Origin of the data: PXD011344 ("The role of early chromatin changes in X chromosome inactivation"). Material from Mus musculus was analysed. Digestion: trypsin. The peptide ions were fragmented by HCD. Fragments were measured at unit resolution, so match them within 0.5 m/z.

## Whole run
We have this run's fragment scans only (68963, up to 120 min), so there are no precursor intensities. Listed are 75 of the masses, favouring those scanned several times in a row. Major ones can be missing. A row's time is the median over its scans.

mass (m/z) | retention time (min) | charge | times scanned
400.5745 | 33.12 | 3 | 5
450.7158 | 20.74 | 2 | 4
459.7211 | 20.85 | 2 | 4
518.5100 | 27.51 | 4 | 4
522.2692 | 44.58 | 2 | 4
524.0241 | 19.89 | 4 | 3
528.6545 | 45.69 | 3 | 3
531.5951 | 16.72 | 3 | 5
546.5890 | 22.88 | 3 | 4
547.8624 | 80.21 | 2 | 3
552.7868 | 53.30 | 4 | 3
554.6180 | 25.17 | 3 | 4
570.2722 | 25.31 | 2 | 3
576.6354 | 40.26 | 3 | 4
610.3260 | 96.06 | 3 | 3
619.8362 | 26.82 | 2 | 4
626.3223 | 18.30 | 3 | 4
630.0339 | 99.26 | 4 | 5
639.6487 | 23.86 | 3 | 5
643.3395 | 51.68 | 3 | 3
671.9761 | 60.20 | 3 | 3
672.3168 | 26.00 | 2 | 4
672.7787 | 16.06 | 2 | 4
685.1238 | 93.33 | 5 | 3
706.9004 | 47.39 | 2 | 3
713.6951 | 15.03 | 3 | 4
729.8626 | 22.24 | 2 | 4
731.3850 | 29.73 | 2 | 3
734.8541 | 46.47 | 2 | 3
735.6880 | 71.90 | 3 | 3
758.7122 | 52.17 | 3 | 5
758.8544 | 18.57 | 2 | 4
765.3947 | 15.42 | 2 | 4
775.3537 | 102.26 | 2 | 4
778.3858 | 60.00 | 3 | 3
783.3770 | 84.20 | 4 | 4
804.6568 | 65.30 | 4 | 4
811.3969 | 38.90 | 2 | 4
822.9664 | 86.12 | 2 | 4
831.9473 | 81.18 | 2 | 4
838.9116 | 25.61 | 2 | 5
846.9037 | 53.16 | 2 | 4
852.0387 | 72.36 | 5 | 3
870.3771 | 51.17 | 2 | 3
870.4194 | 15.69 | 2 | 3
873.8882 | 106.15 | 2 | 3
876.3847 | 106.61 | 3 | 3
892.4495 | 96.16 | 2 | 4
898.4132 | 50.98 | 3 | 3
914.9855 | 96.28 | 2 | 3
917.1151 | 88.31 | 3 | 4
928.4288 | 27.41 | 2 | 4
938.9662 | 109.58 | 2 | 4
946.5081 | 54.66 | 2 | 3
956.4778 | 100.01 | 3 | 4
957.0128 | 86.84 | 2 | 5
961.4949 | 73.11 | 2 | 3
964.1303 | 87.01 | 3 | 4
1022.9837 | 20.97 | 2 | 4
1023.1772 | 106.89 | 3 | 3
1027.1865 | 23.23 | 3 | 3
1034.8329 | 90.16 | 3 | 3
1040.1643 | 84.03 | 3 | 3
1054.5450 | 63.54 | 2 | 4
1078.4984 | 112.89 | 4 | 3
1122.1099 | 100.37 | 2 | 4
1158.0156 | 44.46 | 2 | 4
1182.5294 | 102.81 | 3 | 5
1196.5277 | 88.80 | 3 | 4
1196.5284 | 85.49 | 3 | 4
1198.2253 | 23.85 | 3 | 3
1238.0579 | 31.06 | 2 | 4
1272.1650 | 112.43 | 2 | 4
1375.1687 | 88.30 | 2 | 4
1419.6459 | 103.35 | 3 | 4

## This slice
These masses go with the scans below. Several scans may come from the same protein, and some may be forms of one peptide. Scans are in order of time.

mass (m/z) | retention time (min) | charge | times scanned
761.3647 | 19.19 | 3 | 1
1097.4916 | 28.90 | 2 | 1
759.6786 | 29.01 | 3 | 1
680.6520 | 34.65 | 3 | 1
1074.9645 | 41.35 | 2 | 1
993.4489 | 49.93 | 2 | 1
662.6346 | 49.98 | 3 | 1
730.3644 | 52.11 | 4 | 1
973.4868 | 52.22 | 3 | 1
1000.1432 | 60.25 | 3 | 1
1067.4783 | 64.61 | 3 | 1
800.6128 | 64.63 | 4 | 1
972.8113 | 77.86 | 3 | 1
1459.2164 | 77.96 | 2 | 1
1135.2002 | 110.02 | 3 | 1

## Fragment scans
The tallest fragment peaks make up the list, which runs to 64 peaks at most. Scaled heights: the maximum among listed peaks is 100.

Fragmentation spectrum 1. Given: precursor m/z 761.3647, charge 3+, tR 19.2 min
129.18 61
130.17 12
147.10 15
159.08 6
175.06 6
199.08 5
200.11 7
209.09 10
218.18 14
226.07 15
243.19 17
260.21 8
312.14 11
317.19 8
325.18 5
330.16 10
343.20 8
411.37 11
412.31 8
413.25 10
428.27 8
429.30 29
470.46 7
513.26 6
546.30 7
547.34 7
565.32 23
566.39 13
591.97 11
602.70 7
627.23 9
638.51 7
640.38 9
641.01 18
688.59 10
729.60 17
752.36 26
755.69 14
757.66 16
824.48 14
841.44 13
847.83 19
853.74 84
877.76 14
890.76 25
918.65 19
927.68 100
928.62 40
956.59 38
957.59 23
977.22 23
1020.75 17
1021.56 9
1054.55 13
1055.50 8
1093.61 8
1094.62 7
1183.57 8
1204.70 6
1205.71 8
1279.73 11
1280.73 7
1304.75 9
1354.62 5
ID: NKSVPTVDSGNEDDDSSFKIK
P(correct): 0.99
Peaks accounted for:
- y1-H2O+, 129.18
- y1+, 147.10
- b2-NH3+, 226.07
- b2+, 243.19
- y2+, 260.21
- b3-H2O+ or y5++, 312.14
- b3+, 330.16
- b4-H2O+, 411.37
- b4+, 429.30
- y8++, 470.46
- y11-H2O++, 640.38
- precursor-H2O+++, 755.69
- y7+, 824.48
- b8+, 841.44
- y17-H2O++, 918.65
- y17++, 927.68
- y18++, 977.22
- y19++, 1020.75
- y9+, 1054.55
- y9+ 13C, 1055.50
- y10+, 1183.57
- y12+, 1354.62

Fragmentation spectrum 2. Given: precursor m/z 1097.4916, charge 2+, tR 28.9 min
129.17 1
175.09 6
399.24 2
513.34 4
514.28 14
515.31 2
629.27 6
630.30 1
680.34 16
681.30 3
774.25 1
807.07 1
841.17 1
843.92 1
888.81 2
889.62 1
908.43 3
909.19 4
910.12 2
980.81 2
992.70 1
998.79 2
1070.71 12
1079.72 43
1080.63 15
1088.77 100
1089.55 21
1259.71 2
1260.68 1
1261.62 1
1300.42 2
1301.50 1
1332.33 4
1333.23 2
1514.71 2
ID: RLEDDRAWQGTADGGMMER
P(correct): 0.90
Peaks accounted for:
- a1+, 129.17
- y1+, 175.09
- b3+, 399.24
- b4+, 514.28
- b4+ 13C, 515.31
- b5+, 629.27
- b5+ 13C, 630.30
- y6+, 680.34
- y6+ 13C, 681.30
- precursor-H2O++, 1088.77
- b13+, 1514.71

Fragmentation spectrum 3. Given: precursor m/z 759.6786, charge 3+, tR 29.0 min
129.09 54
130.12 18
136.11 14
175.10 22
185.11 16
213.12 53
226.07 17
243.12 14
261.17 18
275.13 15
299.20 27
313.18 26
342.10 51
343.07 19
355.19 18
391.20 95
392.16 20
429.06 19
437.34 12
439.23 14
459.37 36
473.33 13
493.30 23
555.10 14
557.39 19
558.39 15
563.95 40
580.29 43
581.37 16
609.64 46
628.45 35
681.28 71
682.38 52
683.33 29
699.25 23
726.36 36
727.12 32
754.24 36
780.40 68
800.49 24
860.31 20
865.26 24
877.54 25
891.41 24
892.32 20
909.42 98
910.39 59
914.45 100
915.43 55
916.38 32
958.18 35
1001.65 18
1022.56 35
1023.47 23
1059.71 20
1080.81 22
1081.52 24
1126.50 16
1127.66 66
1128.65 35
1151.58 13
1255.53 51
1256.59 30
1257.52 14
ID: KAIEDEGGNPDEIEVTSECNK
P(correct): 0.99
Peaks accounted for:
- y1-H2O+, 129.09
- y2-H2O+, 243.12
- y2+, 261.17
- b3+, 313.18
- y4+, 493.30
- b5+, 557.39
- b11++, 563.95
- y5+, 580.29
- y5+ 13C, 581.37
- b12++, 628.45
- y6+, 681.28
- b7-NH3+, 726.36
- y7+, 780.40
- b8+, 800.49
- y8-H2O+, 891.41
- y8+, 909.42
- y8+ 13C, 910.39
- b9+, 914.45
- b9+ 13C, 915.43
- y9+, 1022.56
- y9+ 13C, 1023.47
- b11+, 1126.50
- y10+, 1151.58
- b12+, 1255.53
- b12+ 13C, 1256.59

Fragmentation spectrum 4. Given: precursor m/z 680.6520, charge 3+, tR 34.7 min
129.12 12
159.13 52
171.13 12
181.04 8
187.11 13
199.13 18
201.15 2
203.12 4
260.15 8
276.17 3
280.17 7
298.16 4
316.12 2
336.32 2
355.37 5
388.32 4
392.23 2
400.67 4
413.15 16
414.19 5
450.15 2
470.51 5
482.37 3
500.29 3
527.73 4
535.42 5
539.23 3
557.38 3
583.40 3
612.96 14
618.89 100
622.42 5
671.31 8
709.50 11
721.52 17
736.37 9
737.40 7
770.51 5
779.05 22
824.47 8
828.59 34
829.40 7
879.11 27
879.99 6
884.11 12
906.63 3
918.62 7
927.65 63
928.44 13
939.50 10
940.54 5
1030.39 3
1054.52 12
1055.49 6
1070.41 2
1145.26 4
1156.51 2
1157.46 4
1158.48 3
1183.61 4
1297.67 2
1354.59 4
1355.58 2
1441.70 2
Compared with scan 1, the neutral mass is about 242.14 Da lighter. The peaks in common include that scan's y2+, y7+, y9+, y10+, y12+ and y17++. Moved by the same mass: that scan's b4+ to 187.11 (b2+ here).
ID: SVPTVDSGNEDDDSSFKIK
P(correct): 0.99
Peaks accounted for:
- y1-H2O+, 129.12
- a2+, 159.13
- b2+, 187.11
- y2+, 260.15
- y6++, 355.37
- y3+, 388.32
- y7++, 413.15
- y9++, 527.73
- y4+, 535.42
- y10-H2O++, 583.40
- y17-H2O+++ or y17-NH3+++, 612.96
- y17+++, 618.89
- y5+, 622.42
- y6+, 709.50
- y13++, 721.52
- y14++, 779.05
- y7+, 824.47
- y15++, 828.59
- y16++, 879.11
- y17++, 927.65
- y8+, 939.50
- y8+ 13C, 940.54
- y9+, 1054.52
- y9+ 13C, 1055.49
- y10+, 1183.61
- y11+, 1297.67
- y12+, 1354.59
- y12+ 13C, 1355.58
- y13+, 1441.70

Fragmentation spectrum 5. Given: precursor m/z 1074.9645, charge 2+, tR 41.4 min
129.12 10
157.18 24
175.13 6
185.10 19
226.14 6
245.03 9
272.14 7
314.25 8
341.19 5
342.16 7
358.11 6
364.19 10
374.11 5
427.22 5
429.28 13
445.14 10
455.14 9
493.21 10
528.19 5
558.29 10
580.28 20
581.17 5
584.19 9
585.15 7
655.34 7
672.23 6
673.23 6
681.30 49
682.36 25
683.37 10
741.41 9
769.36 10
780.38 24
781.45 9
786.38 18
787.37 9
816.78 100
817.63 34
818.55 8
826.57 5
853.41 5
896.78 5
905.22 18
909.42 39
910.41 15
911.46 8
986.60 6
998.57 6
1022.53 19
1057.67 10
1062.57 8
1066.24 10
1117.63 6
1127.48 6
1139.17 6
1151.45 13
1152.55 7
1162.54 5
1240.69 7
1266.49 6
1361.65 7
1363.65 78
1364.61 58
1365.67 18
Against scan 3, this peptide measures about 128.10 Da lighter. The peaks in common include scan 3's y4+, y5+, y6+, y7+, y8+, y9+ and y10+. Moved by the same mass: that scan's b3+ to 185.10 (b2+ here), b5+ to 429.28 (b4+ here), b8+ to 672.23 (b7+ here), b9+ to 786.38 (b8+ here), b11+ to 998.57 (b10+ here).
ID: AIEDEGGNPDEIEVTSECNK
P(correct): 0.99
Peaks accounted for:
- y1-H2O+, 129.12
- a2+, 157.18
- b2+, 185.10
- b3+, 314.25
- y3+, 364.19
- b4+, 429.28
- y4+, 493.21
- b5+, 558.29
- y5+, 580.28
- y5+ 13C, 581.17
- b7+, 672.23
- y6+, 681.30
- b8-NH3+, 769.36
- y7+, 780.38
- y7+ 13C, 781.45
- b8+, 786.38
- b8+ 13C, 787.37
- y8+, 909.42
- y8+ 13C, 910.41
- b10+, 998.57
- y9+, 1022.53
- precursor-H2O++, 1066.24
- b11+, 1127.48
- y10+, 1151.45
- y10+ 13C, 1152.55
- b12+, 1240.69
- y11+, 1266.49
- y12+, 1363.65
- y12+ 13C, 1364.61

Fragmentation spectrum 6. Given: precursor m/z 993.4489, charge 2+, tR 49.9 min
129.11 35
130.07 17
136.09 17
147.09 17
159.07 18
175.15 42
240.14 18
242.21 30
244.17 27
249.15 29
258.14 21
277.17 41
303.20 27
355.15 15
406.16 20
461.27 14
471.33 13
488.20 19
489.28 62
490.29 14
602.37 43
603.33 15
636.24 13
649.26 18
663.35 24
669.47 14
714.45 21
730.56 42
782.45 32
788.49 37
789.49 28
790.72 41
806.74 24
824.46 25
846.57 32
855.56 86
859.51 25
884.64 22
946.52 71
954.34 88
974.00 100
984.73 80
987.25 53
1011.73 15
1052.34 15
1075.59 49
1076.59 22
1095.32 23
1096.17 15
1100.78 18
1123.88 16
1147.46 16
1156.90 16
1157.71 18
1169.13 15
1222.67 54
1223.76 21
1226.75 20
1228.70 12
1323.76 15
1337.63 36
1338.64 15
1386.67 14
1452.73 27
ID: FEEQDDFESEKLWQR
P(correct): 0.99
Peaks accounted for:
- imm(W), 159.07
- y1+, 175.15
- a2+, 249.15
- b2+, 277.17
- y2+, 303.20
- b3+, 406.16
- y3-H2O+, 471.33
- y3+, 489.28
- y3+ 13C, 490.29
- y4+, 602.37
- y4+ 13C, 603.33
- b5+, 649.26
- y10++, 669.47
- y5+, 730.56
- y12++, 790.72
- y13++, 855.56
- y6+, 859.51
- y7+, 946.52
- precursor-H2O++, 984.73
- y8+, 1075.59
- y8+ 13C, 1076.59
- y9+, 1222.67
- y9+ 13C, 1223.76
- y10+, 1337.63
- y10+ 13C, 1338.64
- y11+, 1452.73

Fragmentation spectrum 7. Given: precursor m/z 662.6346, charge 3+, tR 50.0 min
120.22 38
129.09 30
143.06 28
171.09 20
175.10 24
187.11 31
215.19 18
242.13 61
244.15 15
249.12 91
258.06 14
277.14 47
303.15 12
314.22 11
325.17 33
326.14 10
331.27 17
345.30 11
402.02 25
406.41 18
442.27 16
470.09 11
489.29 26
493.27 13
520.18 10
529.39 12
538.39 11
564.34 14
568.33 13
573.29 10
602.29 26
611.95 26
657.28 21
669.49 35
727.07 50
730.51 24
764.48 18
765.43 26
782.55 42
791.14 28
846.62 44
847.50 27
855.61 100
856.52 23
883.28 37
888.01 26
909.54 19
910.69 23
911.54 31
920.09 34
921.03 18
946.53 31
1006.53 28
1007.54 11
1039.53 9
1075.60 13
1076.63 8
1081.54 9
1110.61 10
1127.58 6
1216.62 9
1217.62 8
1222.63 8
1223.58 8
The same neutral mass as scan 6, at another charge and at about the same time. Recurring here: that scan's y4+, y5+, y7+, y8+, y9+, y10++, y12++ and y13++.
ID: FEEQDDFESEKLWQR
P(correct): 0.99
Peaks accounted for:
- imm(F), 120.22
- y1+, 175.10
- a2+, 249.12
- b2+, 277.14
- y2+, 303.15
- b5++, 325.17
- y3+, 489.29
- y8-H2O++, 529.39
- y8++, 538.39
- b9++, 564.34
- y4+, 602.29
- y9++, 611.95
- y10++, 669.49
- y11++, 727.07
- y5+, 730.51
- y12++, 791.14
- y13++, 855.61
- y14++, 920.09
- y7+, 946.53
- y8+, 1075.60
- y8+ 13C, 1076.63
- b9+, 1127.58
- y9+, 1222.63

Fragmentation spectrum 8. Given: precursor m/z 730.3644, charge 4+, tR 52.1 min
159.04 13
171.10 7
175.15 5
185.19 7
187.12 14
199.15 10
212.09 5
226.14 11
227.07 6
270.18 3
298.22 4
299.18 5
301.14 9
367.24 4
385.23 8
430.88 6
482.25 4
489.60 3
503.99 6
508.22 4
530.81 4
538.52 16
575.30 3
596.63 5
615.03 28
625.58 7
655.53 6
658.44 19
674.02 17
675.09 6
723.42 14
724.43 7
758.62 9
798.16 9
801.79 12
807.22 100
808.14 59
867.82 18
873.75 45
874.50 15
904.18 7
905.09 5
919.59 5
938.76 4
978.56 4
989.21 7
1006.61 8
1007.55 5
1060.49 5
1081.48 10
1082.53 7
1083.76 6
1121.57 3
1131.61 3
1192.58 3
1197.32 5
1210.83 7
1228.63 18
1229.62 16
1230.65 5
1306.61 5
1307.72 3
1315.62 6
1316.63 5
ID: DANPTPTRDLPQPSLSPASLHSQGFER
P(correct): 0.99
Peaks accounted for:
- a2+, 159.04
- y1+, 175.15
- b2+, 187.12
- y3++, 226.14
- b3+, 301.14
- y7++, 430.88
- b5-NH3+, 482.25
- y4+, 508.22
- y9++, 530.81
- y15+++, 538.52
- y11++, 615.03
- y12++, 658.44
- y6+, 723.42
- y6+ 13C, 724.43
- y14++, 758.62
- y15-H2O++, 798.16
- y15++, 807.22
- y24-H2O+++ or y24-NH3+++, 867.82
- y24+++, 873.75
- y17++, 919.59
- y9+, 1060.49
- b10+, 1081.48
- b10+ 13C, 1082.53
- y10+, 1131.61
- y22++, 1210.83
- y11+, 1228.63
- y11+ 13C, 1229.62
- b12+, 1306.61
- b12+ 13C, 1307.72
- y12+, 1315.62
- y12+ 13C, 1316.63

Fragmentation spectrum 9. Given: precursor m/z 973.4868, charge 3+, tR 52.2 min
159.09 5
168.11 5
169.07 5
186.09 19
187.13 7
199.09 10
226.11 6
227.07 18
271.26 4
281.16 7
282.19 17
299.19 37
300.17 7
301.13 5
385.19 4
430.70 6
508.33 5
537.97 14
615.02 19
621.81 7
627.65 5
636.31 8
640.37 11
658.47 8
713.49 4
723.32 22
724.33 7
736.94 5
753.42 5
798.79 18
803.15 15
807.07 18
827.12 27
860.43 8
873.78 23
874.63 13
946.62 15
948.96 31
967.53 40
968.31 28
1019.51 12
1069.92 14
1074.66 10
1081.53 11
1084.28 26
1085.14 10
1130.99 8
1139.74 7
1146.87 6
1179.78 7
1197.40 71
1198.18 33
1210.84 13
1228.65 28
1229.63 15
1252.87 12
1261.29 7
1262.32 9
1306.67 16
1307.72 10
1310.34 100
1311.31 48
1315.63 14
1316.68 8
The same neutral mass as scan 8, in a different charge state and at about the same time. The peaks in common include scan 8's y7++, y11+, y11++, y12+, y12++, y15++, y22++ and y24+++.
ID: DANPTPTRDLPQPSLSPASLHSQGFER
P(correct): 0.99
Peaks accounted for:
- a2+, 159.09
- b2-H2O+, 169.07
- y3++, 226.11
- b3+, 301.13
- y7++, 430.70
- y4+, 508.33
- y11++, 615.02
- y5+, 636.31
- y12++, 658.47
- y6+, 723.32
- y6+ 13C, 724.33
- b14-H2O++, 736.94
- y15++, 807.07
- y7+, 860.43
- y24+++, 873.78
- precursor-H2O+++, 967.53
- b10+, 1081.53
- y22++, 1210.84
- y11+, 1228.65
- y11+ 13C, 1229.63
- y23++, 1261.29
- b12+, 1306.67
- b12+ 13C, 1307.72
- y12+, 1315.63
- y12+ 13C, 1316.68

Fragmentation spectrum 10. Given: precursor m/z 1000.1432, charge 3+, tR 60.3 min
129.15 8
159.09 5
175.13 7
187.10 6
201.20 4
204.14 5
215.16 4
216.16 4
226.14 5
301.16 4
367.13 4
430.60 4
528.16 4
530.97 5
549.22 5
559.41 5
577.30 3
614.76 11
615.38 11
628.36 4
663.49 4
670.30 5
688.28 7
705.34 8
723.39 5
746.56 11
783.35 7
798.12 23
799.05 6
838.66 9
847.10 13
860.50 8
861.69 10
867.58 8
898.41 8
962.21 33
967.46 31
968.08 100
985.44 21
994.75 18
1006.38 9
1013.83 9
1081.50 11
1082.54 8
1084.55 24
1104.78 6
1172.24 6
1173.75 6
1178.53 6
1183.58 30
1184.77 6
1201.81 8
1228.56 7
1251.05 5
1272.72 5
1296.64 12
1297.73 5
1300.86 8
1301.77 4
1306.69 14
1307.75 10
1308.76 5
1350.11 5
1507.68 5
Against scan 9, this peptide measures about 79.97 Da heavier. Shared peaks include scan 9's b3+, b10+, b12+, y3++, y6+, y7+, y11+ and y11++. Shifted by that mass, divided by the ion's charge: scan 9's y15++ to 847.10.
ID: DANPTPTRDLPQPSLS[Phospho]PASLHSQGFER
P(correct): 0.85
Other candidates: DANPTPTRDLPQPS[Phospho]LSPASLHSQGFER - 0.10
The doubt is over which residue is modified.
Peaks accounted for (best match):
- a2+, 159.09
- y1+, 175.13
- b2+, 187.10
- y3++, 226.14
- b3+, 301.16
- y9++, 530.97
- y11++, 614.76
- y6-H2O+, 705.34
- y6+, 723.39
- y15-H3PO4++ or y14++, 798.12
- y15++, 847.10
- y7+, 860.50
- y26+++, 962.21
- precursor-H3PO4+++, 967.46
- b19++, 1013.83
- b10+, 1081.50
- b10+ 13C, 1082.54
- b11+, 1178.53
- y11+, 1228.56
- y24-H3PO4++ or y23++, 1300.86
- b12+, 1306.69
- b12+ 13C, 1307.75

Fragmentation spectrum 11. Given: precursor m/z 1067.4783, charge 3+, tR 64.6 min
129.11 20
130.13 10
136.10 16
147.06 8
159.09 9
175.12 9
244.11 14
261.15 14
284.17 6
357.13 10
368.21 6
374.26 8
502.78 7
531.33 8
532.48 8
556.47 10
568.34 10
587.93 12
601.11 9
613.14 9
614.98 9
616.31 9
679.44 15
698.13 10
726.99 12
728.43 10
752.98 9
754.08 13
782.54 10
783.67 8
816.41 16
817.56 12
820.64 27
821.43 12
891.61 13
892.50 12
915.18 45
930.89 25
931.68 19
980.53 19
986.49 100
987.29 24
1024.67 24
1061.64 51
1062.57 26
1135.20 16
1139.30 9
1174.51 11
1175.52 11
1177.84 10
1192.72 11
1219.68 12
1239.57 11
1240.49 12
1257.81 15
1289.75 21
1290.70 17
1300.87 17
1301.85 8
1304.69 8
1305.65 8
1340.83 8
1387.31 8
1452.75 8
ID: GADPSGDSEGHEQGFYLYDLGSTHGTFLNK picked at isotope +1
P(correct): 0.85
Other candidates: GADPSGDSEGHEQ[Deamidated]GFYLYDLGSTHGTFLNK - 0.05
Deamidation and a 13C precursor both add about 1 Da.
Peaks accounted for (best match):
- b2+, 129.11
- imm(Y), 136.10
- y1+, 147.06
- b3+, 244.11
- y2+, 261.15
- y3+, 374.26
- y9++, 502.78
- y10++, 531.33
- y11++, 587.93
- y6+, 679.44
- y13++, 726.99
- y7+ or b9+, 816.41
- y27+++, 986.49
- y28+++, 1024.67
- y10+, 1061.64
- y10+ 13C, 1062.57
- b12+, 1139.30
- y11+, 1174.51
- b23++ or y21++, 1192.72
- a13+, 1239.57
- y12+ or b25++, 1289.75
- y23++, 1300.87
- y13+, 1452.75

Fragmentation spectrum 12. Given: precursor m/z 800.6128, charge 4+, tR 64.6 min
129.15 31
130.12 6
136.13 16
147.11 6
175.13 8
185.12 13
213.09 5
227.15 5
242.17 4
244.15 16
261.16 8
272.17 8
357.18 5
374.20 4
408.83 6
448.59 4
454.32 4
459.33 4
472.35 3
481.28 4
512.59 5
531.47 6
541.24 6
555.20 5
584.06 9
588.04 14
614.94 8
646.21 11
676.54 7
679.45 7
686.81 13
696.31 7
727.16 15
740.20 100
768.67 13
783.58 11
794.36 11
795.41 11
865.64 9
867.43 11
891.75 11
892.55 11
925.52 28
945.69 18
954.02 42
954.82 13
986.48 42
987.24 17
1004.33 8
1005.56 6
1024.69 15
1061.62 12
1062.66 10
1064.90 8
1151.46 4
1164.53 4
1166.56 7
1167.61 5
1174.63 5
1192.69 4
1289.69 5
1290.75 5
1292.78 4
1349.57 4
ID: GADPSGDSEGHEQGFYLYDLGSTHGTFLNK
P(correct): 0.99
Peaks accounted for:
- b2+, 129.15
- imm(Y), 136.13
- y1+, 147.11
- b3+, 244.15
- y2+, 261.16
- y3-NH3+, 357.18
- y3+, 374.20
- y8++, 459.33
- y10++, 531.47
- y11++, 588.04
- y6+, 679.45
- y13++ or b15-H2O++, 727.16
- y14++, 783.58
- y23+++, 867.43
- y26+++, 954.02
- y27+++, 986.48
- y9+ or b19-H2O++, 1004.33
- y28+++, 1024.69
- y10+, 1061.62
- y10+ 13C, 1062.66
- y11+, 1174.63

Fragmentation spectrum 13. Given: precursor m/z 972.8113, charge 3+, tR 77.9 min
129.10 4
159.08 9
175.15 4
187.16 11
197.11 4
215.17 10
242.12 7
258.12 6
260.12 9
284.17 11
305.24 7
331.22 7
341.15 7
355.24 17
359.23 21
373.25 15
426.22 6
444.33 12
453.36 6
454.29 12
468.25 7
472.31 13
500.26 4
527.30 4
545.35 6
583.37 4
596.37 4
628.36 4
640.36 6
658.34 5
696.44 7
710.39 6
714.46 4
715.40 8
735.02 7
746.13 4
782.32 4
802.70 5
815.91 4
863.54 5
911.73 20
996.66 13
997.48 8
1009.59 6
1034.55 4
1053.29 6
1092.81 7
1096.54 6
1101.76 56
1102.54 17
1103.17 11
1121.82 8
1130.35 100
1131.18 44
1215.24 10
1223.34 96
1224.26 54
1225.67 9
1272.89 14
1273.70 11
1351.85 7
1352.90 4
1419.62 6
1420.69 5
ID: ITSAVWGPLGECVIAGHESGELNQYSAK
P(correct): 0.99
Peaks accounted for:
- y1-H2O+, 129.10
- imm(W), 159.08
- a2+, 187.16
- b2-H2O+, 197.11
- b2+, 215.17
- b3-H2O+, 284.17
- y3+, 305.24
- b4-H2O+, 355.24
- b4+, 373.25
- a5+, 444.33
- b5-H2O+, 454.29
- y4+, 468.25
- b5+, 472.31
- y5+, 596.37
- b6-H2O+, 640.36
- b6+, 658.34
- y6+, 710.39
- b7+, 715.40
- y14++, 746.13
- y15++, 802.70
- y19++, 996.66
- y9+, 1009.59
- y20++, 1053.29
- y10+, 1096.54
- y21++, 1101.76
- y22++, 1130.35
- y23++, 1223.34
- y11+, 1225.67
- y24++, 1272.89
- y26++, 1351.85
- y13+, 1419.62
- y13+ 13C, 1420.69

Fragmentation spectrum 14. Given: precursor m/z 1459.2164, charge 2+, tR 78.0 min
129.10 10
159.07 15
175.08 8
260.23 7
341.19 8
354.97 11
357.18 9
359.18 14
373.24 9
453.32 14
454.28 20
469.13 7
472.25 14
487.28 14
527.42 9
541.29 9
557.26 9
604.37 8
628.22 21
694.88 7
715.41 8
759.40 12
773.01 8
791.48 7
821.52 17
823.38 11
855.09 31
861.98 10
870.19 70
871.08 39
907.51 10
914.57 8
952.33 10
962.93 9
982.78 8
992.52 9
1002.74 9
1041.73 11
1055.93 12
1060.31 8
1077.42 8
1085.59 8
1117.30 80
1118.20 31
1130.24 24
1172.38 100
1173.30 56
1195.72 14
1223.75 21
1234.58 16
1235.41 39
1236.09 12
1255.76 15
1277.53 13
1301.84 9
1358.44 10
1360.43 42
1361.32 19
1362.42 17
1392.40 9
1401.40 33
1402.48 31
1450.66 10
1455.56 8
ID: ITSAVWGPLGECVIAGHESGELNQYSAK picked at isotope +1
P(correct): 0.80
Peaks accounted for:
- y1-H2O+, 129.10
- imm(W), 159.07
- b4+, 373.24
- b5-H2O+, 454.28
- b5+, 472.25
- b7+, 715.41
- y7+, 823.38
- b9-H2O+, 907.51
- y8+, 952.33
- y9-NH3+, 992.52
- y22++, 1130.24

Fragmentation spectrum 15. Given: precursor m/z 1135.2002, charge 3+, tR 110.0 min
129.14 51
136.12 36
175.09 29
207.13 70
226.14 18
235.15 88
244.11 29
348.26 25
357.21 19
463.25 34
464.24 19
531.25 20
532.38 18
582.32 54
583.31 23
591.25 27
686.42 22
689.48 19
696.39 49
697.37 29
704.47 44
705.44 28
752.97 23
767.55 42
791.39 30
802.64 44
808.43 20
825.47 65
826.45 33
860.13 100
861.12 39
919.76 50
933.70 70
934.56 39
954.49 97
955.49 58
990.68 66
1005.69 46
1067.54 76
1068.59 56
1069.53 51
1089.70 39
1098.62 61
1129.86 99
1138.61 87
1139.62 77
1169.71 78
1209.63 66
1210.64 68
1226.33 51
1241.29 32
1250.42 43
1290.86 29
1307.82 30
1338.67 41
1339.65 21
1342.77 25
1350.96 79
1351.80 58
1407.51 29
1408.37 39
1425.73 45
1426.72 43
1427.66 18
ID: SFLDKLSDYYYHADFLSEAALEENPYFR
P(correct): 0.99
Peaks accounted for:
- imm(Y), 136.12
- y1+, 175.09
- a2+, 207.13
- b2+, 235.15
- b3+, 348.26
- b4+, 463.25
- y4+, 582.32
- y4+ 13C, 583.31
- b5+, 591.25
- b6-H2O+, 686.42
- b17+++ or b11-H2O++, 689.48
- y5+, 696.39
- b6+, 704.47
- b7+, 791.39
- b13++, 802.64
- y6-NH3+, 808.43
- y6+, 825.47
- y6+ 13C, 826.45
- b14++, 860.13
- b15++, 933.70
- y7+, 954.49
- y7+ 13C, 955.49
- y8+, 1067.54
- y8+ 13C, 1068.59
- y9+, 1138.61
- y9+ 13C, 1139.62
- y10+, 1209.63
- y11+, 1338.67
- y11+ 13C, 1339.65
- y22++, 1350.96
- y23++, 1407.51
- y12+, 1425.73
- y12+ 13C, 1426.72

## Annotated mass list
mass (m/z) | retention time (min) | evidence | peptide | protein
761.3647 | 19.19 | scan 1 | NKSVPTVDSGNEDDDSSFKIK | Eif5b
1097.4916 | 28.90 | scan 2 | RLEDDRAWQGTADGGMMER | Safb
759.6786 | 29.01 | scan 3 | KAIEDEGGNPDEIEVTSECNK | Safb
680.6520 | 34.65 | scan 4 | SVPTVDSGNEDDDSSFKIK | Eif5b
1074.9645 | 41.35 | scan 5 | AIEDEGGNPDEIEVTSECNK | Safb
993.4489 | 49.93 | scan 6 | FEEQDDFESEKLWQR | Osbpl8
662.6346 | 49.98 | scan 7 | FEEQDDFESEKLWQR | Osbpl8
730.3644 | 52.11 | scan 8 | DANPTPTRDLPQPSLSPASLHSQGFER | Osbpl8
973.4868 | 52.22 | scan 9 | DANPTPTRDLPQPSLSPASLHSQGFER | Osbpl8
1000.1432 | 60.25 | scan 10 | DANPTPTRDLPQPSLS[Phospho]PASLHSQGFER (site uncertain) | Osbpl8
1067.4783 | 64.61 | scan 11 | GADPSGDSEGHEQGFYLYDLGSTHGTFLNK picked at isotope +1 | Slc4a1ap
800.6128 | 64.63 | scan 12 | GADPSGDSEGHEQGFYLYDLGSTHGTFLNK | Slc4a1ap
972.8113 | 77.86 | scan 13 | ITSAVWGPLGECVIAGHESGELNQYSAK | Eif3i
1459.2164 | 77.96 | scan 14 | ITSAVWGPLGECVIAGHESGELNQYSAK picked at isotope +1 (uncertain) | Eif3i, if the peptide is right
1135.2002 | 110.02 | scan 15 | SFLDKLSDYYYHADFLSEAALEENPYFR | Osbpl8

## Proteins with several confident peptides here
- Scans 1 and 4: 2 peptides of Eukaryotic translation initiation factor 5B (Eif5b, Q05D44). These scans cover residues 207-227 of its 1216 residues.
- Scans 2, 3 and 5: 3 peptides of Scaffold attachment factor B1 (Safb, D3YXK2). These scans cover residues 63-83 and 848-866 of its 937 residues.
- Scans 6, 7, 8, 9, 10 and 15: 3 peptides of Oxysterol-binding protein-related protein 8 (Osbpl8, B9EJ86). These scans cover residues 50-76, 434-461 and 675-689 of its 889 residues.